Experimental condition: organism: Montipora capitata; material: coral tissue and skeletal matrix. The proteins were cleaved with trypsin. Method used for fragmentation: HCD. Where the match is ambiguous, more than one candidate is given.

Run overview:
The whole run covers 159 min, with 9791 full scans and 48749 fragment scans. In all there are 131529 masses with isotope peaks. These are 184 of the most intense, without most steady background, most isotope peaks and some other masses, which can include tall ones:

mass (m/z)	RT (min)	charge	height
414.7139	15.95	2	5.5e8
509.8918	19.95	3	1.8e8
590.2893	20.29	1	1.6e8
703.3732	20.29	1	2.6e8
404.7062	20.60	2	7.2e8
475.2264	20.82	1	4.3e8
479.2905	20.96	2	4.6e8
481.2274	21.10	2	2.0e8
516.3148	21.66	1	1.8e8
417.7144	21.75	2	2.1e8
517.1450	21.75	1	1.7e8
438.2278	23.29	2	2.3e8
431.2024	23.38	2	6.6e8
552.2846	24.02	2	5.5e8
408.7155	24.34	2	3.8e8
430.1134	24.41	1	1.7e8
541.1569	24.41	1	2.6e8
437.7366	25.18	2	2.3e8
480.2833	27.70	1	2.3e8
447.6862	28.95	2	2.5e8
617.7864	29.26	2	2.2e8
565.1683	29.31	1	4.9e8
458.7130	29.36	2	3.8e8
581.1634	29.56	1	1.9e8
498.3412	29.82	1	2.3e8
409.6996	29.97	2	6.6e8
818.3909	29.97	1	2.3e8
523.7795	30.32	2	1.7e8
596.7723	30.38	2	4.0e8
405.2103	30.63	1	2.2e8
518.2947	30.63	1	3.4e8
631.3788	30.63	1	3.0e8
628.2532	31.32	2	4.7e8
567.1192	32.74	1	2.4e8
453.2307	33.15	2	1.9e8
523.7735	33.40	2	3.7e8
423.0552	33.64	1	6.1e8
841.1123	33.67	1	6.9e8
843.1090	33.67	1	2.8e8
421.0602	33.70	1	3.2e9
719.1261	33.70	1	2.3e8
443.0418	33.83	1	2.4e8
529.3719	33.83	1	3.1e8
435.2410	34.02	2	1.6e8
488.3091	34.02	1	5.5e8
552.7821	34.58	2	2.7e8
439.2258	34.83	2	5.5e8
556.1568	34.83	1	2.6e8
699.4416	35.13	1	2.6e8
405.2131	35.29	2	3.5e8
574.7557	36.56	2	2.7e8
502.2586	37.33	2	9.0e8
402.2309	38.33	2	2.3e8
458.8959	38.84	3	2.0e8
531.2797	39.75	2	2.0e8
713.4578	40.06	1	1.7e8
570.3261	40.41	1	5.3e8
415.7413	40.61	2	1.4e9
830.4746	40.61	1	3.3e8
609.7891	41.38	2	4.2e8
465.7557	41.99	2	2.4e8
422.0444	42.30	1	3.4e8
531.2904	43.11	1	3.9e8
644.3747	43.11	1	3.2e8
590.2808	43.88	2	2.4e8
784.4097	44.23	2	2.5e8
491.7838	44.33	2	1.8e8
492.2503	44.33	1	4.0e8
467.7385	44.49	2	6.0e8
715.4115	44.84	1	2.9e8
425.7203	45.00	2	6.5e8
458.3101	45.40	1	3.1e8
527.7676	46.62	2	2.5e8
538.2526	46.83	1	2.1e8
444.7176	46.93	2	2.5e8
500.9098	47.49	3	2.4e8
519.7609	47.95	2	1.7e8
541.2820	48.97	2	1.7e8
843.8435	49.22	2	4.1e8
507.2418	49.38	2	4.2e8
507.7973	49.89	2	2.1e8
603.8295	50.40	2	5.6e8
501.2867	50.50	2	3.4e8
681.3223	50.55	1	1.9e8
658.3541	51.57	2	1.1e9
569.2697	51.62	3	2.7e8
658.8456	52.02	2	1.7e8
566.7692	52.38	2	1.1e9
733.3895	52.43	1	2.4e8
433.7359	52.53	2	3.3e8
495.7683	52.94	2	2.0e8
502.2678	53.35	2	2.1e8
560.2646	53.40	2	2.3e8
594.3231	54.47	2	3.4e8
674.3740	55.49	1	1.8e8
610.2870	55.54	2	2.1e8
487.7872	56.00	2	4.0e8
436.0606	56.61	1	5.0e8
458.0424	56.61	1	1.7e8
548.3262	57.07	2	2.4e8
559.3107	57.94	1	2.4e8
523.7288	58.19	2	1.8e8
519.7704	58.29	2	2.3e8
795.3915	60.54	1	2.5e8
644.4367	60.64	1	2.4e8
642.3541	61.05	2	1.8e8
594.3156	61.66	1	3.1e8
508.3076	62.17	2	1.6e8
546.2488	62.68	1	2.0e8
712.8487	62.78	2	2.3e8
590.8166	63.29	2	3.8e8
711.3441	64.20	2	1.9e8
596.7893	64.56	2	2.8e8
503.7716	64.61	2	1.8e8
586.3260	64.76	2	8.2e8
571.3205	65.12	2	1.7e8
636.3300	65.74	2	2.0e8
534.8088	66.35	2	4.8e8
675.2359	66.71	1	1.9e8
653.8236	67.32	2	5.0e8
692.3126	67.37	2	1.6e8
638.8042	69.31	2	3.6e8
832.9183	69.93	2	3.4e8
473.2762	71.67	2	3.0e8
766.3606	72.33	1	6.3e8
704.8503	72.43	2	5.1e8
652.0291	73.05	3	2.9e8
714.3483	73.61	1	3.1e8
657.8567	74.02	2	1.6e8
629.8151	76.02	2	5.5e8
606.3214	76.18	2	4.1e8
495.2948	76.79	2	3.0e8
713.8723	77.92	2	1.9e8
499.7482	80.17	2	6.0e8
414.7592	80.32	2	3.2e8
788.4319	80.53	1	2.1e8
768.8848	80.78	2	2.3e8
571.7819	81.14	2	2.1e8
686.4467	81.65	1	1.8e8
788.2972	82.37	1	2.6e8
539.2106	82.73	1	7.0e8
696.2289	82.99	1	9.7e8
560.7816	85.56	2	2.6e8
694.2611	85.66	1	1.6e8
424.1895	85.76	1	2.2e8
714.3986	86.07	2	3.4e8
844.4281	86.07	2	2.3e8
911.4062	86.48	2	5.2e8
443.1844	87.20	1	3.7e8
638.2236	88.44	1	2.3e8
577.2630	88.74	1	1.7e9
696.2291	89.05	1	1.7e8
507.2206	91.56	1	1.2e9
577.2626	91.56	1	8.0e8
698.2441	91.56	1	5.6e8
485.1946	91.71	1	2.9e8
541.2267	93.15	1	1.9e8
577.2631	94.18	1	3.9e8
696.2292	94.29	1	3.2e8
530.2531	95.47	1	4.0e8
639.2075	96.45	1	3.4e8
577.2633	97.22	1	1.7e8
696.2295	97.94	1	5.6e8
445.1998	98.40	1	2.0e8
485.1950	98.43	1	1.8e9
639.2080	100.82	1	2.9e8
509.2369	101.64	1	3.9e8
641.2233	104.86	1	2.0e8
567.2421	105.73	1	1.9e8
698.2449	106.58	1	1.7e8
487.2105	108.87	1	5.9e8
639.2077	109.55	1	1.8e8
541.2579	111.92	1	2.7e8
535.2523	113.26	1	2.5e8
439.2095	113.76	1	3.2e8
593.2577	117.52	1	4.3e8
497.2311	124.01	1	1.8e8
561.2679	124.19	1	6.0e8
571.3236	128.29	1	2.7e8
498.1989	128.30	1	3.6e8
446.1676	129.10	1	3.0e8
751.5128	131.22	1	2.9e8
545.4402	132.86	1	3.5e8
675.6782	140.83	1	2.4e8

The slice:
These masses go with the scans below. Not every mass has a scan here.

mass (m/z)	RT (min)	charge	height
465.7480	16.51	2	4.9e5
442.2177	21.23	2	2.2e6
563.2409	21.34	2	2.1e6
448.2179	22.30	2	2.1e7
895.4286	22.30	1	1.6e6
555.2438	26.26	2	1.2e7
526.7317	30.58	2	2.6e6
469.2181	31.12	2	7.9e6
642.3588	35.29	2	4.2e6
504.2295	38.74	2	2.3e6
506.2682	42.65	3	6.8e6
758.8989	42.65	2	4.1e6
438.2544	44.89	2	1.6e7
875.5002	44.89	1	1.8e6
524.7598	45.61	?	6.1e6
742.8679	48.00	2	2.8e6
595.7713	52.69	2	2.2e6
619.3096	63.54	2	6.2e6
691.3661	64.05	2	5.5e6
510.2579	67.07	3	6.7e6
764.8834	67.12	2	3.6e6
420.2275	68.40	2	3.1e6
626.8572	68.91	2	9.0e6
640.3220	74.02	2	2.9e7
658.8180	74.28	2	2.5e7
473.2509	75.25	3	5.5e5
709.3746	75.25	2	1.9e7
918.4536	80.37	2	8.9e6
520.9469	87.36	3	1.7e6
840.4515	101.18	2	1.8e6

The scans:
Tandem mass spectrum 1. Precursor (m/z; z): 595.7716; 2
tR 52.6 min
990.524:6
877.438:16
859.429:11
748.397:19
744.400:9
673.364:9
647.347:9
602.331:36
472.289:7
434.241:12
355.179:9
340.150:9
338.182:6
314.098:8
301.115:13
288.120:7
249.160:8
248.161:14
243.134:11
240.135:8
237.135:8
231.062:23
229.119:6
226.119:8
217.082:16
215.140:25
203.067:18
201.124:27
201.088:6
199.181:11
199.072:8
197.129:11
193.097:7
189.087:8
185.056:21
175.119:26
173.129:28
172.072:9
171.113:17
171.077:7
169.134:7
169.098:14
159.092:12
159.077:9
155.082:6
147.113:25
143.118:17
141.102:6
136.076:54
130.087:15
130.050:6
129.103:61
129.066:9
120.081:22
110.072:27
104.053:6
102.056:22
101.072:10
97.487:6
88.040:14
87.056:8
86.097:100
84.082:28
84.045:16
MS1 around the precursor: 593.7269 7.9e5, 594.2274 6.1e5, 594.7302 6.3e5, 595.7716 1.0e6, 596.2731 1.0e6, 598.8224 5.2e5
Putative peptide: DDTDAAPAWTK
P(correct): 0.99
Assignments:
- 84.08: imm(K-NH3)
- 88.04: a1
- 129.10: y1-H2O
- 130.09: y1-NH3
- 147.11: y1
- 159.09: imm(W)
- 203.07: a2
- 231.06: b2
- 240.14: AAP internal
- 248.16: y2
- 288.12: TDA internal
- 314.10: b3-H2O
- 355.18: PAW internal
- 434.24: y3
- 602.33: y5
- 673.36: y6
- 744.40: y7
- 859.43: y8

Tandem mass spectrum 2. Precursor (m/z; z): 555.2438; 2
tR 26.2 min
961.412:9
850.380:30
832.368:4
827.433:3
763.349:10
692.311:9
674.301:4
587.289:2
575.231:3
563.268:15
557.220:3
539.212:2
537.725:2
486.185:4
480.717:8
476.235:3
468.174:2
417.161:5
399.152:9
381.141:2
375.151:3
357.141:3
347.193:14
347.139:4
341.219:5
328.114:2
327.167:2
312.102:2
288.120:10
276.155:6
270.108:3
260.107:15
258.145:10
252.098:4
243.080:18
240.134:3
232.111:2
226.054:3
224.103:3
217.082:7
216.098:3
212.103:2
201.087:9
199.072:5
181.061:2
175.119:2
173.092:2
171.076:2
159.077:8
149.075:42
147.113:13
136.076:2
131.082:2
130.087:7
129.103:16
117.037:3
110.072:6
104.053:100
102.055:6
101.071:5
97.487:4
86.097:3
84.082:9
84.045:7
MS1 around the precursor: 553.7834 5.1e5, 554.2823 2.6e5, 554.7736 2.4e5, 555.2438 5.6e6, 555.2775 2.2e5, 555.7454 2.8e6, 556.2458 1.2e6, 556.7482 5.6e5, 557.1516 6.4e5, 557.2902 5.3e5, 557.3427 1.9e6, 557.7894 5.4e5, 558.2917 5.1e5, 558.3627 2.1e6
Putative peptide: MQSAESEAEK
P(correct): 0.99
Assignments:
- 84.05: imm(E-H2O)
- 84.08: imm(K-NH3)
- 101.07: imm(Q)
- 102.06: imm(E)
- 104.05: imm(M)
- 129.10: y1-H2O
- 130.09: y1-NH3
- 131.08: SA-CO internal
- 147.11: y1
- 159.08: SA internal
- 173.09: AE-CO internal
- 199.07: ES-H2O internal
- 201.09: AE internal
- 216.10: QS internal
- 217.08: ES internal
- 232.11: a2
- 243.08: b2-NH3
- 258.15: y2-H2O
- 260.11: b2
- 270.11: SAE-H2O internal
- 276.16: y2
- 288.12: SAE internal
- 347.14: b3
- 347.19: y3
- 375.15: SAES internal
- 417.16: AESE internal
- 476.24: y4
- 480.72: y9-H2O^2
- 563.27: y5
- 674.30: y6-H2O
- 692.31: y6
- 763.35: y7
- 832.37: y8-H2O
- 850.38: y8
- 961.41: y9-NH3

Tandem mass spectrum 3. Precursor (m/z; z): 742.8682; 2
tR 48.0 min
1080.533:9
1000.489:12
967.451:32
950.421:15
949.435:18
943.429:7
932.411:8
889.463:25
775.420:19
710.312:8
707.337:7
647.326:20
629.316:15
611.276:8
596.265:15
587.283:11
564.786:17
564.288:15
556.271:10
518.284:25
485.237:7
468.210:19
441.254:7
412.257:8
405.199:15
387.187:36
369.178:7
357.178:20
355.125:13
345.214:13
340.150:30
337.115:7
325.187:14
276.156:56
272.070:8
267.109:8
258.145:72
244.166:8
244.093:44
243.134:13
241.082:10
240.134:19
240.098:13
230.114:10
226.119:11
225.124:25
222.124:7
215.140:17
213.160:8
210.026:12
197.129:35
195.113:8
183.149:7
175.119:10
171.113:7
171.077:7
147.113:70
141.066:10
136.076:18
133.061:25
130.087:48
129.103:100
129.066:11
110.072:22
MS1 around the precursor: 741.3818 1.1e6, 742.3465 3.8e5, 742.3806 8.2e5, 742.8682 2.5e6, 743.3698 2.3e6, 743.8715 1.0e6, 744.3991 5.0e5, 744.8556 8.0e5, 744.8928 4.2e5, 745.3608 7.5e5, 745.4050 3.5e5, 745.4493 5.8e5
Putative peptide: (pyro)-QLDQQNKELEEK
P(correct): 0.99
Assignments:
- 129.10: y1-H2O
- 130.09: y1-NH3
- 147.11: y1
- 197.13: a2
- 215.14: EL-CO internal
- 225.12: b2
- 243.13: EL internal
- 244.09: DQ internal
- 258.15: y2-H2O
- 276.16: y2
- 340.15: b3
- 357.18: LDQ internal
- 387.19: y3-H2O
- 405.20: y3
- 468.21: b4
- 485.24: LDQQ internal
- 518.28: y4
- 564.29: y9-H2O^2
- 564.79: y9-NH3^2
- 596.27: b5
- 629.32: y5-H2O
- 647.33: y5
- 710.31: b6
- 775.42: y6
- 889.46: y7
- 949.44: b8-H2O
- 950.42: b8-NH3
- 967.45: b8
- 1000.49: y8-NH3
- 1080.53: b9

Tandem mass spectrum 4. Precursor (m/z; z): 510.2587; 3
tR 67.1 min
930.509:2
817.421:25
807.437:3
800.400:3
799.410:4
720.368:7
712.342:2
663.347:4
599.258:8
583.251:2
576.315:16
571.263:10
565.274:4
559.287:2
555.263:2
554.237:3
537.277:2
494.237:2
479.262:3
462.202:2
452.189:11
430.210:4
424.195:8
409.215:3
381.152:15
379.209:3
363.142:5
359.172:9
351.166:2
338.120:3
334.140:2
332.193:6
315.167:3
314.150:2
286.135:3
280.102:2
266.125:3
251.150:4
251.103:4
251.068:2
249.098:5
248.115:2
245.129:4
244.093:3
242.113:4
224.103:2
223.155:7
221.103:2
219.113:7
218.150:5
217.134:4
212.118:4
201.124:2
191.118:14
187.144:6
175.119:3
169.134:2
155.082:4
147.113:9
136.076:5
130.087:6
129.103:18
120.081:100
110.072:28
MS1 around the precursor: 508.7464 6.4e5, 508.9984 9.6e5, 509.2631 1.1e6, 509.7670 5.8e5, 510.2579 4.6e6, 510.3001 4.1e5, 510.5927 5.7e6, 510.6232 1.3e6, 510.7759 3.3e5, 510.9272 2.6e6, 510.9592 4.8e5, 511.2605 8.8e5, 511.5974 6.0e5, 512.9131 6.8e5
Putative peptide: FADQHIPGSPFNAK
P(correct): 0.99
Assignments:
- 110.07: imm(H)
- 120.08: imm(F)
- 129.10: y1-H2O
- 130.09: y1-NH3
- 147.11: y1
- 155.08: PG internal
- 191.12: a2
- 201.12: y2-NH3
- 217.13: PF-CO internal
- 218.15: y2
- 219.11: b2
- 223.16: HI-CO internal
- 224.10: PGS-H2O internal
- 242.11: PGS internal
- 244.09: DQ internal
- 245.13: PF internal
- 251.15: HI internal
- 266.13: QH internal
- 315.17: y3-NH3
- 332.19: y3
- 334.14: b3
- 359.17: PFN internal
- 379.21: QHI internal
- 381.15: DQH internal
- 409.22: y8^2
- 430.21: PFNA internal
- 452.19: ADQH internal
- 462.20: b4
- 479.26: y4
- 494.24: DQHI internal
- 559.29: y5-NH3
- 571.26: a5
- 576.32: y5
- 599.26: b5
- 663.35: y6
- 712.34: b6
- 720.37: y7
- 799.41: y8-H2O
- 800.40: y8-NH3
- 817.42: y8
- 930.51: y9

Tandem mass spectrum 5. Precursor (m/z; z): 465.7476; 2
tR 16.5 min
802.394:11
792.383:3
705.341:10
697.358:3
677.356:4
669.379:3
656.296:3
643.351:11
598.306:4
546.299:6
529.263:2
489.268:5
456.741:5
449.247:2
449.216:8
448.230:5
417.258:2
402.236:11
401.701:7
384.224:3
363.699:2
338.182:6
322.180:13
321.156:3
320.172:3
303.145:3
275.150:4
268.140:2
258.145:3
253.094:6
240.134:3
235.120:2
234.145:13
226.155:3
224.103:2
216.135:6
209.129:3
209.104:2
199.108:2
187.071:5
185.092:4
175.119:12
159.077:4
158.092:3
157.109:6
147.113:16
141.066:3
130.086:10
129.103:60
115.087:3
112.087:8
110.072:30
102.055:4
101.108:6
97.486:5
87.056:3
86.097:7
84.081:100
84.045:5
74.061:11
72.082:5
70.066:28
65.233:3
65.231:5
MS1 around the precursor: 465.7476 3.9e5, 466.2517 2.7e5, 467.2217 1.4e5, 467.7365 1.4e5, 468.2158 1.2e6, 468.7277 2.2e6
Putative peptide: KPSESPASK
P(correct): 0.99
Assignments:
- 70.07: imm(P)
- 84.05: imm(E-H2O)
- 84.08: imm(K-NH3)
- 101.11: a1
- 102.06: imm(E)
- 129.10: y1-H2O
- 130.09: y1-NH3
- 147.11: y1
- 209.13: b2-NH3
- 216.14: y2-H2O
- 226.16: b2
- 234.15: y2
- 384.22: y4-H2O
- 401.70: y8^2
- 402.24: y4
- 456.74: p-H2O^2
- 489.27: y5
- 529.26: b5
- 697.36: b7
- 705.34: y7
- 802.39: y8

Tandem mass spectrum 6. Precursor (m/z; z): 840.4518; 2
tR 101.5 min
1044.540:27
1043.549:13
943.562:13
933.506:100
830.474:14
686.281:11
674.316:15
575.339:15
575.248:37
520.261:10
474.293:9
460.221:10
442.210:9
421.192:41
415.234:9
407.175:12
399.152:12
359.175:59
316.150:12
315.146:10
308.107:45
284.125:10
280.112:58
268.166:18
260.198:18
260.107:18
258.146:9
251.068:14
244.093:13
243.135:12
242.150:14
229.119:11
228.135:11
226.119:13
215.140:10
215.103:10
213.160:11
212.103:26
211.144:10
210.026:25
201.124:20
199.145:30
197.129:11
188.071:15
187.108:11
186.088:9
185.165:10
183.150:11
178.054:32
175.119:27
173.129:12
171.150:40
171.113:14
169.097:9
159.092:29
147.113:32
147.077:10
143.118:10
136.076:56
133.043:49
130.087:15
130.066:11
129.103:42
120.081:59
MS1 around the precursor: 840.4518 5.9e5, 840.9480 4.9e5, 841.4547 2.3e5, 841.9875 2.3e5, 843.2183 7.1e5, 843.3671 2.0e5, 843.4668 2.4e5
Putative peptide: VVC(cam)FLQPNFTDVLK
P(correct): 0.99
Assignments:
- 120.08: imm(F)
- 129.10: y1-H2O
- 130.09: y1-NH3
- 133.04: imm(C(cam))
- 147.11: y1
- 171.15: a2
- 199.15: b2
- 260.20: y2
- 316.15: TDV internal
- 359.18: b3
- 407.18: VC(cam)F internal
- 421.19: C(cam)FL internal
- 460.22: PNFT internal
- 474.29: y4
- 520.26: VC(cam)FL internal
- 575.25: PNFTD internal
- 575.34: y5
- 674.32: PNFTDV internal
- 933.51: y8
- 1043.55: y9-H2O
- 1044.54: y9-NH3

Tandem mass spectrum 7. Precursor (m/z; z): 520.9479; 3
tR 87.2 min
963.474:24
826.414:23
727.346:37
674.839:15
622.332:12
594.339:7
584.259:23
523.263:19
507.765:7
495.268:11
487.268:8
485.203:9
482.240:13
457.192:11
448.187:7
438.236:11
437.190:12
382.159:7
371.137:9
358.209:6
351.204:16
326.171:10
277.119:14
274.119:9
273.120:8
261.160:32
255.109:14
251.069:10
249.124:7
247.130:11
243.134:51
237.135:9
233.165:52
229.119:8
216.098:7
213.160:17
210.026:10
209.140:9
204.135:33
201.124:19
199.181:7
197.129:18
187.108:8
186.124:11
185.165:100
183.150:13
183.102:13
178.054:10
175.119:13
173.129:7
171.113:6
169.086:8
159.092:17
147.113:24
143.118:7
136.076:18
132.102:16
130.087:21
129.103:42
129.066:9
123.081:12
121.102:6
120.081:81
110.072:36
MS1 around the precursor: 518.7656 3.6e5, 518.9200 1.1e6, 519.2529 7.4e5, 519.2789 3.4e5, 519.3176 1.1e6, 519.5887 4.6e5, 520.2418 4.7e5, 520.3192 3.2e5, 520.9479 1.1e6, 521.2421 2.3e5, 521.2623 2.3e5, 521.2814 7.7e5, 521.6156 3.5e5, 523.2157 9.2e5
Putative peptide: VIGASGIHVGTMSFGK
P(correct): 0.99
Assignments:
- 110.07: imm(H)
- 120.08: imm(F)
- 129.07: GA internal
- 129.10: y1-H2O
- 130.09: y1-NH3
- 143.12: IG-CO internal
- 147.11: y1
- 171.11: IG internal
- 185.17: a2
- 186.12: y2-H2O
- 187.11: y2-NH3
- 204.14: y2
- 209.14: HV-CO internal
- 213.16: b2
- 216.10: GAS internal
- 237.14: HV internal
- 273.12: GASG internal
- 351.20: y3
- 438.24: y4
- 482.24: y9^2
- 674.84: y14^2
- 727.35: y7
- 826.41: y8
- 963.47: y9

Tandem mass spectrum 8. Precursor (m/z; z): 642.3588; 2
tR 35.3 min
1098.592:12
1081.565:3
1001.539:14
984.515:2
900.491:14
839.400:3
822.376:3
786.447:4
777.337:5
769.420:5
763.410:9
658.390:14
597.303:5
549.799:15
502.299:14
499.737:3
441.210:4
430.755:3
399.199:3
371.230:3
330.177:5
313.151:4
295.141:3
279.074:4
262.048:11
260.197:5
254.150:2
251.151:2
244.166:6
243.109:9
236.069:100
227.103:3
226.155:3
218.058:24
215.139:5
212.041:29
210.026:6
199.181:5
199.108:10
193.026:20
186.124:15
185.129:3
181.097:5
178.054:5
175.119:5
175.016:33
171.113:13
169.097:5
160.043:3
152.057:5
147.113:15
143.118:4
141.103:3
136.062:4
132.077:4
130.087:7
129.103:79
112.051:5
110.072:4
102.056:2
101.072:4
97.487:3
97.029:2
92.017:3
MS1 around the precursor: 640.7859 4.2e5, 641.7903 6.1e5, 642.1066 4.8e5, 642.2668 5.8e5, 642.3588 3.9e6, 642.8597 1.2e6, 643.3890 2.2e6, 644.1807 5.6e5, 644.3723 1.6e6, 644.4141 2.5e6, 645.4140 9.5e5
Putative peptide: GKPTNQGVNQLK
P(correct): 0.99
Assignments:
- 101.07: imm(Q)
- 129.10: y1-H2O
- 130.09: y1-NH3
- 147.11: y1
- 169.10: b2-NH3
- 186.12: b2
- 260.20: y2
- 295.14: PTN-H2O internal
- 313.15: PTN internal
- 371.23: y3-NH3
- 399.20: NQGV internal
- 441.21: PTNQ internal
- 502.30: y4
- 549.80: y10^2
- 597.30: PTNQGV internal
- 658.39: y6
- 769.42: y7-NH3
- 786.45: y7
- 900.49: y8
- 984.52: y9-NH3
- 1001.54: y9
- 1081.57: y10-NH3
- 1098.59: y10

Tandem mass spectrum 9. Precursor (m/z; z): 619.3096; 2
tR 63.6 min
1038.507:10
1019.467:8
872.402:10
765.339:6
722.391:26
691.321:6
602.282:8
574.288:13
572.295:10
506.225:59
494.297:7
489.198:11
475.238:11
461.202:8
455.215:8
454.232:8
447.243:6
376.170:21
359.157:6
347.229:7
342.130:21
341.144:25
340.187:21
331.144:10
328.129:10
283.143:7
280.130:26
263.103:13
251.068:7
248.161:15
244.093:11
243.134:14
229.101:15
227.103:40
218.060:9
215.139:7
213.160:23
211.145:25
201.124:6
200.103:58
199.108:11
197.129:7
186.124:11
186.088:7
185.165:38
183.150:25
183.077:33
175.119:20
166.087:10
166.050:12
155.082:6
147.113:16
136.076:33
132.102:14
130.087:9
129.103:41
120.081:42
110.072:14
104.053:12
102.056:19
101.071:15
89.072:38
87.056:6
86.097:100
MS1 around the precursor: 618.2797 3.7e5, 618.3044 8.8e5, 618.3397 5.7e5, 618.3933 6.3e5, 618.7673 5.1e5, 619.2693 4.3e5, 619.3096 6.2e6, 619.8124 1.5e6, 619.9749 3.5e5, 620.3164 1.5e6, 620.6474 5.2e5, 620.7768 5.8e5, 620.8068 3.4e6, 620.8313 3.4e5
Putative peptide: AQMANPMFVTK
P(correct): 0.99
Assignments:
- 87.06: imm(N)
- 101.07: imm(Q)
- 104.05: imm(M)
- 120.08: imm(F)
- 129.10: y1-H2O
- 130.09: y1-NH3
- 147.11: y1
- 183.08: b2-NH3
- 200.10: b2
- 248.16: y2
- 283.14: ANP internal
- 331.14: b3
- 347.23: y3
- 376.17: PMF internal
- 475.24: PMFV internal
- 494.30: y4
- 722.39: y6
- 1038.51: y9

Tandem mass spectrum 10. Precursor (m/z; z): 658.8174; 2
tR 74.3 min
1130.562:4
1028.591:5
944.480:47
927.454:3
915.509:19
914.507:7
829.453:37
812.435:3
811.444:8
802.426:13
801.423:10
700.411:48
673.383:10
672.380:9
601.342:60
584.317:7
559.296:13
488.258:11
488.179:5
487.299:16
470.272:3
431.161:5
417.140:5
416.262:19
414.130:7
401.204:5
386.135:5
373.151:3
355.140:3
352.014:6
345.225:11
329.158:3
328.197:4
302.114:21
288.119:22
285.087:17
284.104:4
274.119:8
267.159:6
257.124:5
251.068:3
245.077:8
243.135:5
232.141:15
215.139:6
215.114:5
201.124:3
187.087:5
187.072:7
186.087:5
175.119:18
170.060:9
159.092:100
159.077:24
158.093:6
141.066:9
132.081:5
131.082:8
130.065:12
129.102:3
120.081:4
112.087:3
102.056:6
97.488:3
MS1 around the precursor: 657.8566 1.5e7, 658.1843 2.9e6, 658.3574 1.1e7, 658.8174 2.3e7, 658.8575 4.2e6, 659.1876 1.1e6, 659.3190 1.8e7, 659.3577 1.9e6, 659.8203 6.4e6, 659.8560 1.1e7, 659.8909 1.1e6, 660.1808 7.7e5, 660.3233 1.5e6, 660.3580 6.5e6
Putative peptide: ADWDEVNAALGR
P(correct): 0.99
Assignments:
- 102.06: imm(E)
- 112.09: imm(R-NH3)
- 158.09: y1-NH3
- 159.08: a2
- 159.09: imm(W)
- 175.12: y1
- 186.09: NA internal
- 187.07: b2
- 215.11: y2-NH3
- 232.14: y2
- 245.08: DE internal
- 257.12: NAA internal
- 274.12: DW-CO internal
- 302.11: DW internal
- 328.20: y3-NH3
- 345.23: y3
- 355.14: b3-H2O
- 373.15: b3
- 416.26: y4
- 417.14: DWD internal
- 470.27: y5-NH3
- 487.30: y5
- 488.18: b4
- 584.32: y6-NH3
- 601.34: y6
- 700.41: y7
- 811.44: y8-H2O
- 829.45: y8
- 927.45: y9-NH3
- 944.48: y9
- 1130.56: y10

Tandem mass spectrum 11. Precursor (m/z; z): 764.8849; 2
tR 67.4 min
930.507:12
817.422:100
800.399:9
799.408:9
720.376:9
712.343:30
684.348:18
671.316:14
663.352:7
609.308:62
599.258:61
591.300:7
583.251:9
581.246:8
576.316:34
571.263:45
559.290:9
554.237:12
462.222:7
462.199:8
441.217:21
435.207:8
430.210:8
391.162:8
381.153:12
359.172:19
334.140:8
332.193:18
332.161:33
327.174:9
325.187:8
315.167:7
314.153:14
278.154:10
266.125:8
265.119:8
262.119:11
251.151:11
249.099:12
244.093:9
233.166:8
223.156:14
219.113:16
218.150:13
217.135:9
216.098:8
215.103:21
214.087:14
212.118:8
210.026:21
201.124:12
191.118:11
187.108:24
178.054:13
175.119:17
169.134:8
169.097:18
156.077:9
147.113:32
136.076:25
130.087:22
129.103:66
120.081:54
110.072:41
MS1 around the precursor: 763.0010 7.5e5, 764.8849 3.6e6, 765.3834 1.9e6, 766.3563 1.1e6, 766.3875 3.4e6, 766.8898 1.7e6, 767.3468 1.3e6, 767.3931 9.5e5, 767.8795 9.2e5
The same neutral mass as scan 4, in a different charge state and at about the same time. Recurring here: scan 4's y1, y2, y3, y5, y6, y7, y8 and y9.
Putative peptide: FADQHIPGSPFNAK
P(correct): 0.99
Assignments:
- 110.07: imm(H)
- 120.08: imm(F)
- 129.10: y1-H2O
- 130.09: y1-NH3
- 147.11: y1
- 191.12: a2
- 201.12: y2-NH3
- 216.10: DQ-CO internal
- 218.15: y2
- 219.11: b2
- 223.16: HI-CO internal
- 244.09: DQ internal
- 251.15: HI internal
- 262.12: FN internal
- 266.13: QH internal
- 314.15: SPF-H2O internal
- 315.17: y3-NH3
- 332.16: SPF internal
- 332.19: y3
- 334.14: b3
- 359.17: PFN internal
- 381.15: DQH internal
- 430.21: PFNA internal
- 462.20: b4
- 559.29: y5-NH3
- 571.26: a5
- 576.32: y5
- 581.25: b5-H2O
- 599.26: b5
- 663.35: y6
- 684.35: a6
- 712.34: b6
- 720.38: y7
- 799.41: y8-H2O
- 800.40: y8-NH3
- 817.42: y8
- 930.51: y9

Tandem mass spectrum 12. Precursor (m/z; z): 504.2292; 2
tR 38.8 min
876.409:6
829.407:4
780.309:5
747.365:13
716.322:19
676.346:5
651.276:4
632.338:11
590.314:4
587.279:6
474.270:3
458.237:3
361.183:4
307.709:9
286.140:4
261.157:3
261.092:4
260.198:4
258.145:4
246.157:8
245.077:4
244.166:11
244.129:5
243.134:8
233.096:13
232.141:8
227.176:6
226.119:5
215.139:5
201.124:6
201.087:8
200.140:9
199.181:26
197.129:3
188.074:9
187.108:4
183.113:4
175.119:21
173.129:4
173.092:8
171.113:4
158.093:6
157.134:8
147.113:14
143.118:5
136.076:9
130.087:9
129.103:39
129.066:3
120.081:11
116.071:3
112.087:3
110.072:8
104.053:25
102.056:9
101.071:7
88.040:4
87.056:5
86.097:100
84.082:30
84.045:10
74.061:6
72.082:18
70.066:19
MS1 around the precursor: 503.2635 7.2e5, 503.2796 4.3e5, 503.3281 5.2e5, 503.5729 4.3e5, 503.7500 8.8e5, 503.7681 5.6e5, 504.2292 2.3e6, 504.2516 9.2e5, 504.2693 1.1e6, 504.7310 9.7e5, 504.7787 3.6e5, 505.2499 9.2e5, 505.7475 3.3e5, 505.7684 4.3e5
Putative peptide: MEDGTLEGR
P(correct): 0.99
Assignments:
- 74.06: imm(T)
- 84.05: imm(E-H2O)
- 86.10: imm(L/I)
- 88.04: imm(D)
- 102.06: imm(E)
- 104.05: imm(M)
- 112.09: imm(R-NH3)
- 158.09: y1-NH3
- 175.12: y1
- 232.14: y2
- 233.10: a2
- 261.09: b2
- 361.18: y3
- 474.27: y4
- 632.34: y6
- 747.37: y7
- 876.41: y8

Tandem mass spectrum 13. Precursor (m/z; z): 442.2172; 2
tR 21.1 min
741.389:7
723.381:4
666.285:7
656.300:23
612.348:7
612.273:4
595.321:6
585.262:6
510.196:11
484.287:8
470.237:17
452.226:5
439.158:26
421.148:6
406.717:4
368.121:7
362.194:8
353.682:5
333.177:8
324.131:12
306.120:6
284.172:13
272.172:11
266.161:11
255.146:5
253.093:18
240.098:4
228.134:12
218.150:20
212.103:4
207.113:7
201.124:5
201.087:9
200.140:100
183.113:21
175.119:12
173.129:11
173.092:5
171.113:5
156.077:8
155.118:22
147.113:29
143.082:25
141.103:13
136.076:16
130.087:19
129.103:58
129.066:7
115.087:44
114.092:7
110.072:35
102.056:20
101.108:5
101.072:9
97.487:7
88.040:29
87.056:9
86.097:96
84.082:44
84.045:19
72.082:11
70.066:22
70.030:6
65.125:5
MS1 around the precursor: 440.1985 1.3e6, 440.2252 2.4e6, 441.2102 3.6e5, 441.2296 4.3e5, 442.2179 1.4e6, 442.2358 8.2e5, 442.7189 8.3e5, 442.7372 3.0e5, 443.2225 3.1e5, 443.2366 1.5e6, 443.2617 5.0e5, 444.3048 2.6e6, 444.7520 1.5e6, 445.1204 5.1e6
Putative peptide: NIADHDAK
P(correct): 0.99
Assignments:
- 84.08: imm(K-NH3)
- 86.10: imm(L/I)
- 87.06: a1
- 88.04: imm(D)
- 101.11: imm(K)
- 110.07: imm(H)
- 129.10: y1-H2O
- 130.09: y1-NH3
- 147.11: y1
- 200.14: a2
- 201.12: y2-NH3
- 218.15: y2
- 228.13: b2
- 324.13: ADH internal
- 333.18: y3
- 368.12: DHD internal
- 439.16: ADHD internal
- 452.23: y4-H2O
- 470.24: y4
- 585.26: y5
- 656.30: y6
- 666.29: b6

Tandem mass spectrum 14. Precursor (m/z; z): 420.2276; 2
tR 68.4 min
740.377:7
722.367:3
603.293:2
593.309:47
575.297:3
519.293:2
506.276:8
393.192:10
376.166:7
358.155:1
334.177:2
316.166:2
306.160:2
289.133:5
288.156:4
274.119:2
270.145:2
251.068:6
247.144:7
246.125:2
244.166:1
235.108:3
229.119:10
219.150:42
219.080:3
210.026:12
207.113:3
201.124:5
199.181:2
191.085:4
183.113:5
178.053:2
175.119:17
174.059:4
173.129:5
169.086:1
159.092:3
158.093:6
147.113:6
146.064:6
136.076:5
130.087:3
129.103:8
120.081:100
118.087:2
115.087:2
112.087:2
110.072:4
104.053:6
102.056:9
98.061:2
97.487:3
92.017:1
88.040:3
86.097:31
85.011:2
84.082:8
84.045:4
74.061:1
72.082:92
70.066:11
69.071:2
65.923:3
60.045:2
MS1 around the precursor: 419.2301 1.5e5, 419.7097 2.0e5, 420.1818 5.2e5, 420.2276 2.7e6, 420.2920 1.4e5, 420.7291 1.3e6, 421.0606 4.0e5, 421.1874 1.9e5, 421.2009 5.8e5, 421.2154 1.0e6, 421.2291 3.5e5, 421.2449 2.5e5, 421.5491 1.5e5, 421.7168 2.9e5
Putative peptide: VFSLSMR
P(correct): 0.99
Assignments:
- 60.05: imm(S)
- 72.08: imm(V)
- 86.10: imm(L/I)
- 104.05: imm(M)
- 112.09: imm(R-NH3)
- 120.08: imm(F)
- 158.09: y1-NH3
- 173.13: SL-CO internal
- 175.12: y1
- 183.11: SL-H2O internal
- 191.09: SM-CO internal
- 201.12: SL internal
- 207.11: FS-CO internal
- 219.08: SM internal
- 219.15: a2
- 235.11: FS internal
- 247.14: b2
- 288.16: y5-H2O^2
- 289.13: y2-NH3
- 306.16: y2
- 316.17: b3-H2O
- 334.18: b3
- 376.17: y3-NH3
- 393.19: y3
- 506.28: y4
- 575.30: y5-H2O
- 593.31: y5
- 722.37: y6-H2O
- 740.38: y6

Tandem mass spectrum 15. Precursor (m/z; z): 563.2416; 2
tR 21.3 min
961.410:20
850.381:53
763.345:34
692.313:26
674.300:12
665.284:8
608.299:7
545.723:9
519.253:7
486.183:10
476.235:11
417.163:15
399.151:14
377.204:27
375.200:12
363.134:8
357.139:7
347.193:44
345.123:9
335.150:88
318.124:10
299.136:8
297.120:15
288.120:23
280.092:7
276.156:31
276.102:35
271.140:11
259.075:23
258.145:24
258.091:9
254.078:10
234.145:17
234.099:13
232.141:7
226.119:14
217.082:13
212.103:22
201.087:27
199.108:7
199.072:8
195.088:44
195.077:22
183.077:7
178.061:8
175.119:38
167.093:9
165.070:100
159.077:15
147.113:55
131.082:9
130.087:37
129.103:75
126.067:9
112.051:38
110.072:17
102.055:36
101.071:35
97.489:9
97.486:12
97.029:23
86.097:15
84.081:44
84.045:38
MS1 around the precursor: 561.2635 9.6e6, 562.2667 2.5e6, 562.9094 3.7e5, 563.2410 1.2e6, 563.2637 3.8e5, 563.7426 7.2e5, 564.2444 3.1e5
Against scan 2, this peptide measures about 16.00 Da heavier. Shared peaks include scan 2's y1, y2, y3, y4, y6, y7 and y8. Moved by the same mass: that scan's b2 to 276.10, b3 to 363.13.
Putative peptide: M(ox)QSAESEAEK
P(correct): 0.99
Assignments:
- 84.05: imm(E-H2O)
- 84.08: imm(K-NH3)
- 101.07: imm(Q)
- 102.06: imm(E)
- 129.10: y1-H2O
- 130.09: y1-NH3
- 147.11: y1
- 212.10: b2-CH4SO
- 258.09: b2-H2O
- 258.15: y2-H2O
- 259.08: b2-NH3
- 276.10: b2
- 276.16: y2
- 288.12: SAE internal
- 299.14: b3-CH4SO
- 345.12: b3-H2O
- 347.19: y3
- 363.13: b3
- 417.16: AESE internal
- 476.24: y4
- 674.30: y6-H2O
- 692.31: y6
- 763.35: y7
- 850.38: y8
- 961.41: y9-NH3

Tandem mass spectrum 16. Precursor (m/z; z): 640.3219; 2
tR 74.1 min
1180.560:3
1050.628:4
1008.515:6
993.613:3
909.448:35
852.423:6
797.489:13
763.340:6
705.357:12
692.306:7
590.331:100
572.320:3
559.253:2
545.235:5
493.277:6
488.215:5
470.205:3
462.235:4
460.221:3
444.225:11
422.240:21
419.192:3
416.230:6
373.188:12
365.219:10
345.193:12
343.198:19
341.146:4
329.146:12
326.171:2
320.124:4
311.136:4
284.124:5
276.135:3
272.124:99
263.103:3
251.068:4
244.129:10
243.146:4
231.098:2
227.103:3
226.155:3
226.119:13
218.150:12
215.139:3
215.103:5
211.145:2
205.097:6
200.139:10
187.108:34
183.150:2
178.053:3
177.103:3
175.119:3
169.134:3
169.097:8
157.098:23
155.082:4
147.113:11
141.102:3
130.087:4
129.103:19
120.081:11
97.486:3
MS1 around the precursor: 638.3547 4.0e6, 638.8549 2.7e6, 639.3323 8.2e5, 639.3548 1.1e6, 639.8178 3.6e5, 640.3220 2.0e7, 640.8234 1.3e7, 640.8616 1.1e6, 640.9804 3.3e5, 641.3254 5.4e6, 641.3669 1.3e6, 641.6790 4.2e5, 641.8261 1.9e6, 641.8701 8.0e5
Putative peptide: VGDVGFDPAGFAK
P(correct): 0.99
Assignments:
- 120.08: imm(F)
- 129.10: a2
- 130.09: y1-NH3
- 141.10: PA-CO internal
- 147.11: y1
- 157.10: b2
- 169.10: PA internal
- 177.10: GF-CO internal
- 187.11: DV-CO internal
- 200.14: y2-H2O
- 205.10: GF internal
- 215.10: DV internal
- 218.15: y2
- 226.12: PAG internal
- 244.13: a3
- 263.10: FD internal
- 272.12: b3
- 276.14: AGF internal
- 284.12: DPA internal
- 320.12: GFD internal
- 329.15: GDVG internal
- 341.15: DPAG internal
- 365.22: y3
- 373.19: PAGF internal
- 419.19: DVGF internal
- 422.24: y4
- 444.23: PAGFA internal
- 493.28: y5
- 590.33: y6
- 705.36: y7
- 852.42: y8
- 909.45: y9
- 1008.52: y10
- 1180.56: y12

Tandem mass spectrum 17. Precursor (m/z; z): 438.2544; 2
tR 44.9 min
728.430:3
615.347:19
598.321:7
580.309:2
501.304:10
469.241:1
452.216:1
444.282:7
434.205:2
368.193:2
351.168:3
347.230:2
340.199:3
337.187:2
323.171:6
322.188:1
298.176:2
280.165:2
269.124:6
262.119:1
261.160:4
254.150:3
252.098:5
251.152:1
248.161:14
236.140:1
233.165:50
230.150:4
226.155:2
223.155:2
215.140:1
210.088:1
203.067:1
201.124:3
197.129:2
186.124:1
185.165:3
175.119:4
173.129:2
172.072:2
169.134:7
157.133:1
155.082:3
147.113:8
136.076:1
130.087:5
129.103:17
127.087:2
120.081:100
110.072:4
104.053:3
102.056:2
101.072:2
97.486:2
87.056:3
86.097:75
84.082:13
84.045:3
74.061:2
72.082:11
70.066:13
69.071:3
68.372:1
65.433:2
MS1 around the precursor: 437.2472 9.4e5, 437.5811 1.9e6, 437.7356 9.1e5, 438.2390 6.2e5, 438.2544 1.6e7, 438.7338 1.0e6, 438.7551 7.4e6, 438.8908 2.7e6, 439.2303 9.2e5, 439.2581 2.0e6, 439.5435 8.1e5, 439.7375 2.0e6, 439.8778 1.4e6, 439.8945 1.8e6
Putative peptide: FINGPVTK
P(correct): 0.99
Assignments:
- 70.07: imm(P)
- 72.08: imm(V)
- 74.06: imm(T)
- 84.08: imm(K-NH3)
- 86.10: imm(L/I)
- 87.06: imm(N)
- 120.08: imm(F)
- 127.09: GP-CO internal
- 129.10: y1-H2O
- 130.09: y1-NH3
- 147.11: y1
- 155.08: GP internal
- 169.13: PV-CO internal
- 172.07: NG internal
- 173.13: VT-CO internal
- 197.13: PV internal
- 201.12: VT internal
- 230.15: y2-H2O
- 233.17: a2
- 248.16: y2
- 254.15: GPV internal
- 261.16: b2
- 269.12: NGP internal
- 280.17: PVT-H2O internal
- 298.18: PVT internal
- 347.23: y3
- 368.19: NGPV internal
- 444.28: y4
- 501.30: y5
- 598.32: y6-NH3
- 615.35: y6
- 728.43: y7

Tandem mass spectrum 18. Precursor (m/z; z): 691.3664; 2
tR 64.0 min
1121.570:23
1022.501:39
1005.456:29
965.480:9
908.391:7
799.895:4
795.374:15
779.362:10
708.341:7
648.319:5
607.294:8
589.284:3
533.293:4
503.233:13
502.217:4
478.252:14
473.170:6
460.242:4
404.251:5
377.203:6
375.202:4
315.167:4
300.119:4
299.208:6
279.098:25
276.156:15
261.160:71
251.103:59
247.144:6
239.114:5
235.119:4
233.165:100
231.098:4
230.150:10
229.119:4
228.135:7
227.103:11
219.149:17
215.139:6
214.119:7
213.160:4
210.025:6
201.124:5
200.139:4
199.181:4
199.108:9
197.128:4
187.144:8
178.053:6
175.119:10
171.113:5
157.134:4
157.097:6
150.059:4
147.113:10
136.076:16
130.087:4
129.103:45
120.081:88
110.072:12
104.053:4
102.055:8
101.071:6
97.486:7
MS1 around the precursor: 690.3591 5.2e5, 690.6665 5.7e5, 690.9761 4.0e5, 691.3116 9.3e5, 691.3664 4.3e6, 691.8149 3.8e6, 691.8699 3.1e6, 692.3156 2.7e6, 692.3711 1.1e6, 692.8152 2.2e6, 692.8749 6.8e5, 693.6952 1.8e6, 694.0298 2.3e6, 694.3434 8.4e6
Putative peptide: IFVGGLSTETTKE
P(correct): 0.99
Assignments:
- 102.06: imm(E)
- 120.08: imm(F)
- 129.10: VG-CO internal
- 157.10: VG internal
- 171.11: GL internal
- 201.12: LS internal
- 214.12: VGG internal
- 219.15: FV-CO internal
- 228.14: GGL internal
- 230.15: TK internal
- 231.10: TE internal
- 233.17: a2
- 247.14: FV internal
- 261.16: b2
- 276.16: y2
- 315.17: GGLS internal
- 377.20: y3
- 460.24: y4-H2O
- 478.25: y4
- 589.28: y5-H2O
- 607.29: y5
- 708.34: y6
- 795.37: y7
- 965.48: y9
- 1022.50: y10
- 1121.57: y11

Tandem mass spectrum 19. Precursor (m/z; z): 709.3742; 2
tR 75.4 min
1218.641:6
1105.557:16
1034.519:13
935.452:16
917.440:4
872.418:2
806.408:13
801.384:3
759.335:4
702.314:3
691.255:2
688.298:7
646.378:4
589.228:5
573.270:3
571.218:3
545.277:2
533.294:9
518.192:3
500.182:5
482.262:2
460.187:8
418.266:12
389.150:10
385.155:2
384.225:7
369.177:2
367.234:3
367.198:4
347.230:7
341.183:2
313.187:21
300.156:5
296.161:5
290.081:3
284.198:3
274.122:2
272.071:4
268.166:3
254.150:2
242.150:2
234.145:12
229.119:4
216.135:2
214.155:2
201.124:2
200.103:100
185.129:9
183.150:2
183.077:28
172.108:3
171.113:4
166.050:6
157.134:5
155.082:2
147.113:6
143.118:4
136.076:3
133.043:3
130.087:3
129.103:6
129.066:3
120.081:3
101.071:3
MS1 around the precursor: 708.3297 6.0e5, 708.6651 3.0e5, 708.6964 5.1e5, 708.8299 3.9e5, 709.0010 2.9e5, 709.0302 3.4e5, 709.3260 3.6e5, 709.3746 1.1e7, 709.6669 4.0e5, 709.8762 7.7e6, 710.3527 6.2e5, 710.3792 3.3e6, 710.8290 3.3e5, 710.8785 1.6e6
Putative peptide: AQIAVEC(cam)LDALSK
P(correct): 0.99
Assignments:
- 101.07: imm(Q)
- 129.10: y1-H2O
- 130.09: y1-NH3
- 133.04: imm(C(cam))
- 143.12: AV-CO internal
- 147.11: y1
- 157.13: IA-CO internal
- 171.11: AV internal
- 172.11: a2
- 183.08: b2-NH3
- 185.13: IA internal
- 200.10: b2
- 201.12: LS internal
- 214.16: QI-CO internal
- 216.14: y2-H2O
- 229.12: VE internal
- 234.15: y2
- 242.15: QI internal
- 272.07: EC(cam)-H2O internal
- 274.12: C(cam)L internal
- 284.20: IAV internal
- 290.08: EC(cam) internal
- 296.16: b3-NH3
- 300.16: AVE internal
- 313.19: b3
- 347.23: y3
- 367.20: b4-NH3
- 384.23: b4
- 389.15: VEC(cam) internal
- 418.27: y4
- 460.19: AVEC(cam) internal
- 518.19: EC(cam)LD internal
- 533.29: y5
- 646.38: y6
- 806.41: y7
- 917.44: y8-H2O
- 935.45: y8
- 1034.52: y9
- 1105.56: y10
- 1218.64: y11

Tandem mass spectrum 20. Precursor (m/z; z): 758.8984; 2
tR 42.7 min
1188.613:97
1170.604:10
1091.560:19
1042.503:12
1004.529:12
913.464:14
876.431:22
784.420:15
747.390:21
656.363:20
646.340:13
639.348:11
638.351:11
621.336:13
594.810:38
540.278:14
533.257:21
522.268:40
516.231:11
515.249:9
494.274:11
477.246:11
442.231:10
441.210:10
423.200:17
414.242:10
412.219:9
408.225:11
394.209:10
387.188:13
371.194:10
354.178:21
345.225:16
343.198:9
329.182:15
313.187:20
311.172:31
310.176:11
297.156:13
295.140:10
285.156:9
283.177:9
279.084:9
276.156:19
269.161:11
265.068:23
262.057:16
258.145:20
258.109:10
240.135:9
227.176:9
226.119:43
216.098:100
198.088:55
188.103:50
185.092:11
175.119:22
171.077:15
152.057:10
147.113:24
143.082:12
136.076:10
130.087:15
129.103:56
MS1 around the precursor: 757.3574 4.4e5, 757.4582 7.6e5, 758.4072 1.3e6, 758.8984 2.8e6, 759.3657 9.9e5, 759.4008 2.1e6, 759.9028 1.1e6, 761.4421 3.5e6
Putative peptide: NTLPSKETIEQEK
P(correct): 0.99
Assignments:
- 129.10: y1-H2O
- 130.09: y1-NH3
- 147.11: y1
- 185.09: PS internal
- 188.10: a2
- 198.09: b2-H2O
- 216.10: b2
- 258.11: EQ internal
- 258.15: y2-H2O
- 276.16: y2
- 311.17: b3-H2O
- 313.19: PSK internal
- 329.18: b3
- 371.19: IEQ internal
- 387.19: y3-NH3
- 408.23: b4-H2O
- 442.23: PSKE internal
- 515.25: y4-H2O
- 516.23: y4-NH3
- 533.26: y4
- 594.81: y10^2
- 646.34: y5
- 656.36: PSKETI internal
- 747.39: y6
- 876.43: y7
- 1004.53: y8
- 1091.56: y9
- 1170.60: y10-H2O
- 1188.61: y10

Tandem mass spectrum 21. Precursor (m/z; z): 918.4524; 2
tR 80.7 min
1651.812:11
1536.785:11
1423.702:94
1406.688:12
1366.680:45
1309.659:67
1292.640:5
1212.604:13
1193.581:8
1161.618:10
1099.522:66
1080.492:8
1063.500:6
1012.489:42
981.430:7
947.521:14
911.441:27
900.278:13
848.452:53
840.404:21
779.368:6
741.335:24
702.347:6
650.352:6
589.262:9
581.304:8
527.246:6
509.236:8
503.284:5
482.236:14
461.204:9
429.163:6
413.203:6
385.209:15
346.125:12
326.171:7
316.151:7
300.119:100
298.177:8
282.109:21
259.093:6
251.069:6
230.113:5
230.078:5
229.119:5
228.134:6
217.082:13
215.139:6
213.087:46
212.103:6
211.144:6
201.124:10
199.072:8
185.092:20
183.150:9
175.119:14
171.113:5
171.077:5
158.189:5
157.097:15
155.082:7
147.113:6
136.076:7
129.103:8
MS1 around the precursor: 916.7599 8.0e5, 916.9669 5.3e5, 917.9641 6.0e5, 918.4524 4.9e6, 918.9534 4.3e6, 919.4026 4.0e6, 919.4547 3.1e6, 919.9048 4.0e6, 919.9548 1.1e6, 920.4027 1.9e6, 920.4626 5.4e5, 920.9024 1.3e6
Putative peptide: ETSEEVDVVPTFDQLK
P(correct): 0.90
Assignments:
- 129.10: y1-H2O
- 147.11: y1
- 213.09: b2-H2O
- 298.18: VPT internal
- 300.12: b3-H2O
- 346.13: SEE internal
- 429.16: b4-H2O
- 461.20: PTFD internal
- 503.28: y4
- 589.26: PTFDQ internal
- 650.35: y5
- 702.35: PTFDQL internal
- 848.45: y7
- 947.52: y8
- 1161.62: y10

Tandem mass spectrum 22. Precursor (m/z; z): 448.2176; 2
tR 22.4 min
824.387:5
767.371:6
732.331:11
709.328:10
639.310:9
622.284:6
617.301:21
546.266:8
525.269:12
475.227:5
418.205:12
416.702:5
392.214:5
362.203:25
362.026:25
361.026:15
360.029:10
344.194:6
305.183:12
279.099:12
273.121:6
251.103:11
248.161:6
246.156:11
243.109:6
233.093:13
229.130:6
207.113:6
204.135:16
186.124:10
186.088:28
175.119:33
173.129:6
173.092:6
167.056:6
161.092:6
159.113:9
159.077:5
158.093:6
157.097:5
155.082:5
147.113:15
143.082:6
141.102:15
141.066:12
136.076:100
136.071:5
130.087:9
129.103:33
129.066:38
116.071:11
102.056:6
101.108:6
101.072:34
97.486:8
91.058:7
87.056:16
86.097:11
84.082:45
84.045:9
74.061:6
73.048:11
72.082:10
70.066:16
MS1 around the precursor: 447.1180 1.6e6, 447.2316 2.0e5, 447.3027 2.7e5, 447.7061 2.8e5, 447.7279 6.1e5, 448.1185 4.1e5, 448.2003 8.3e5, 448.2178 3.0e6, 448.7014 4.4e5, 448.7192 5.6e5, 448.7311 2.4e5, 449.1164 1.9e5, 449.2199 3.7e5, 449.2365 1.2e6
Putative peptide: AGGANYGTGK
P(correct): 0.99
Assignments:
- 74.06: imm(T)
- 84.08: imm(K-NH3)
- 87.06: imm(N)
- 101.07: a2
- 101.11: imm(K)
- 129.07: b2
- 129.10: y1-H2O
- 130.09: y1-NH3
- 136.08: imm(Y)
- 147.11: y1
- 158.09: a3
- 186.09: b3
- 186.12: y2-H2O
- 204.14: y2
- 243.11: GAN internal
- 305.18: y3
- 344.19: y4-H2O
- 362.20: y4
- 525.27: y5
- 622.28: y6-NH3
- 639.31: y6
- 767.37: y8
- 824.39: y9

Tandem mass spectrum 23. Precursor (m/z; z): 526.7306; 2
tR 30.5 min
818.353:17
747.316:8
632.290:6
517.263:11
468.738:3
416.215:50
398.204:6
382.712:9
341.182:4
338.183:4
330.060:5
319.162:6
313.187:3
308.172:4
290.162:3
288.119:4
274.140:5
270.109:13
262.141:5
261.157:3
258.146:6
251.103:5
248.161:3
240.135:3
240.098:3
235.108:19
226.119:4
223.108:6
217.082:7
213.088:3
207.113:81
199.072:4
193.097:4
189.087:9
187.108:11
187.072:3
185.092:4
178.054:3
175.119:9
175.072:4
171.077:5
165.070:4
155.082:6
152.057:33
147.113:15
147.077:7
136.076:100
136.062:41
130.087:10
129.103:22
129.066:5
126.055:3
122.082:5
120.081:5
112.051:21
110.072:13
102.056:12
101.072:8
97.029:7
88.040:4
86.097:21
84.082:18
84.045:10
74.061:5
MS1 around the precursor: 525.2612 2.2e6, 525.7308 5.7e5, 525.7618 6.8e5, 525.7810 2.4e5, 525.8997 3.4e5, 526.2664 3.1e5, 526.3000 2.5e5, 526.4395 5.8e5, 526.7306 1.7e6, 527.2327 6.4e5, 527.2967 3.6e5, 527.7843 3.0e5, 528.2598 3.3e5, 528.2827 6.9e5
Putative peptide: AYADDTPGDK
P(correct): 0.99
Assignments:
- 74.06: imm(T)
- 84.08: imm(K-NH3)
- 88.04: imm(D)
- 129.10: y1-H2O
- 130.09: y1-NH3
- 136.08: imm(Y)
- 147.11: y1
- 155.08: PG internal
- 187.07: AD internal
- 189.09: DT-CO internal
- 199.07: DT-H2O internal
- 207.11: a2
- 217.08: DT internal
- 235.11: b2
- 262.14: y2
- 270.11: PGD internal
- 319.16: y3
- 398.20: y4-H2O
- 416.22: y4
- 517.26: y5
- 632.29: y6
- 747.32: y7
- 818.35: y8

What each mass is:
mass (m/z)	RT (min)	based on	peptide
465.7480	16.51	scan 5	KPSESPASK
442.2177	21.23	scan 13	NIADHDAK
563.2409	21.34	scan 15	M(ox)QSAESEAEK
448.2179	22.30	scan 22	AGGANYGTGK
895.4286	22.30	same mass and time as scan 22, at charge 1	AGGANYGTGK
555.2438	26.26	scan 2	MQSAESEAEK
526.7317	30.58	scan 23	AYADDTPGDK
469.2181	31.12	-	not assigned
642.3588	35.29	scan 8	GKPTNQGVNQLK
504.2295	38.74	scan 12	MEDGTLEGR
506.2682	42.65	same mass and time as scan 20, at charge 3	NTLPSKETIEQEK
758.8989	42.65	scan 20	NTLPSKETIEQEK
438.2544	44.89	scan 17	FINGPVTK
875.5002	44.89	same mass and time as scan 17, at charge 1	FINGPVTK
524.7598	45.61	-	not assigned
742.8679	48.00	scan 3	(pyro)-QLDQQNKELEEK
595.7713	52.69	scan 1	DDTDAAPAWTK
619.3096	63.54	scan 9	AQMANPMFVTK
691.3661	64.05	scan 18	IFVGGLSTETTKE
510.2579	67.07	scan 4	FADQHIPGSPFNAK
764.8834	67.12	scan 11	FADQHIPGSPFNAK
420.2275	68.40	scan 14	VFSLSMR
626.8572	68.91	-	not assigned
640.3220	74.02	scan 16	VGDVGFDPAGFAK
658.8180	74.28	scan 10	ADWDEVNAALGR
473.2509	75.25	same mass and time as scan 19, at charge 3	AQIAVEC(cam)LDALSK
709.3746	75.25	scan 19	AQIAVEC(cam)LDALSK
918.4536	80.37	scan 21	ETSEEVDVVPTFDQLK
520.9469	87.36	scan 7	VIGASGIHVGTMSFGK
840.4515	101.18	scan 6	VVC(cam)FLQPNFTDVLK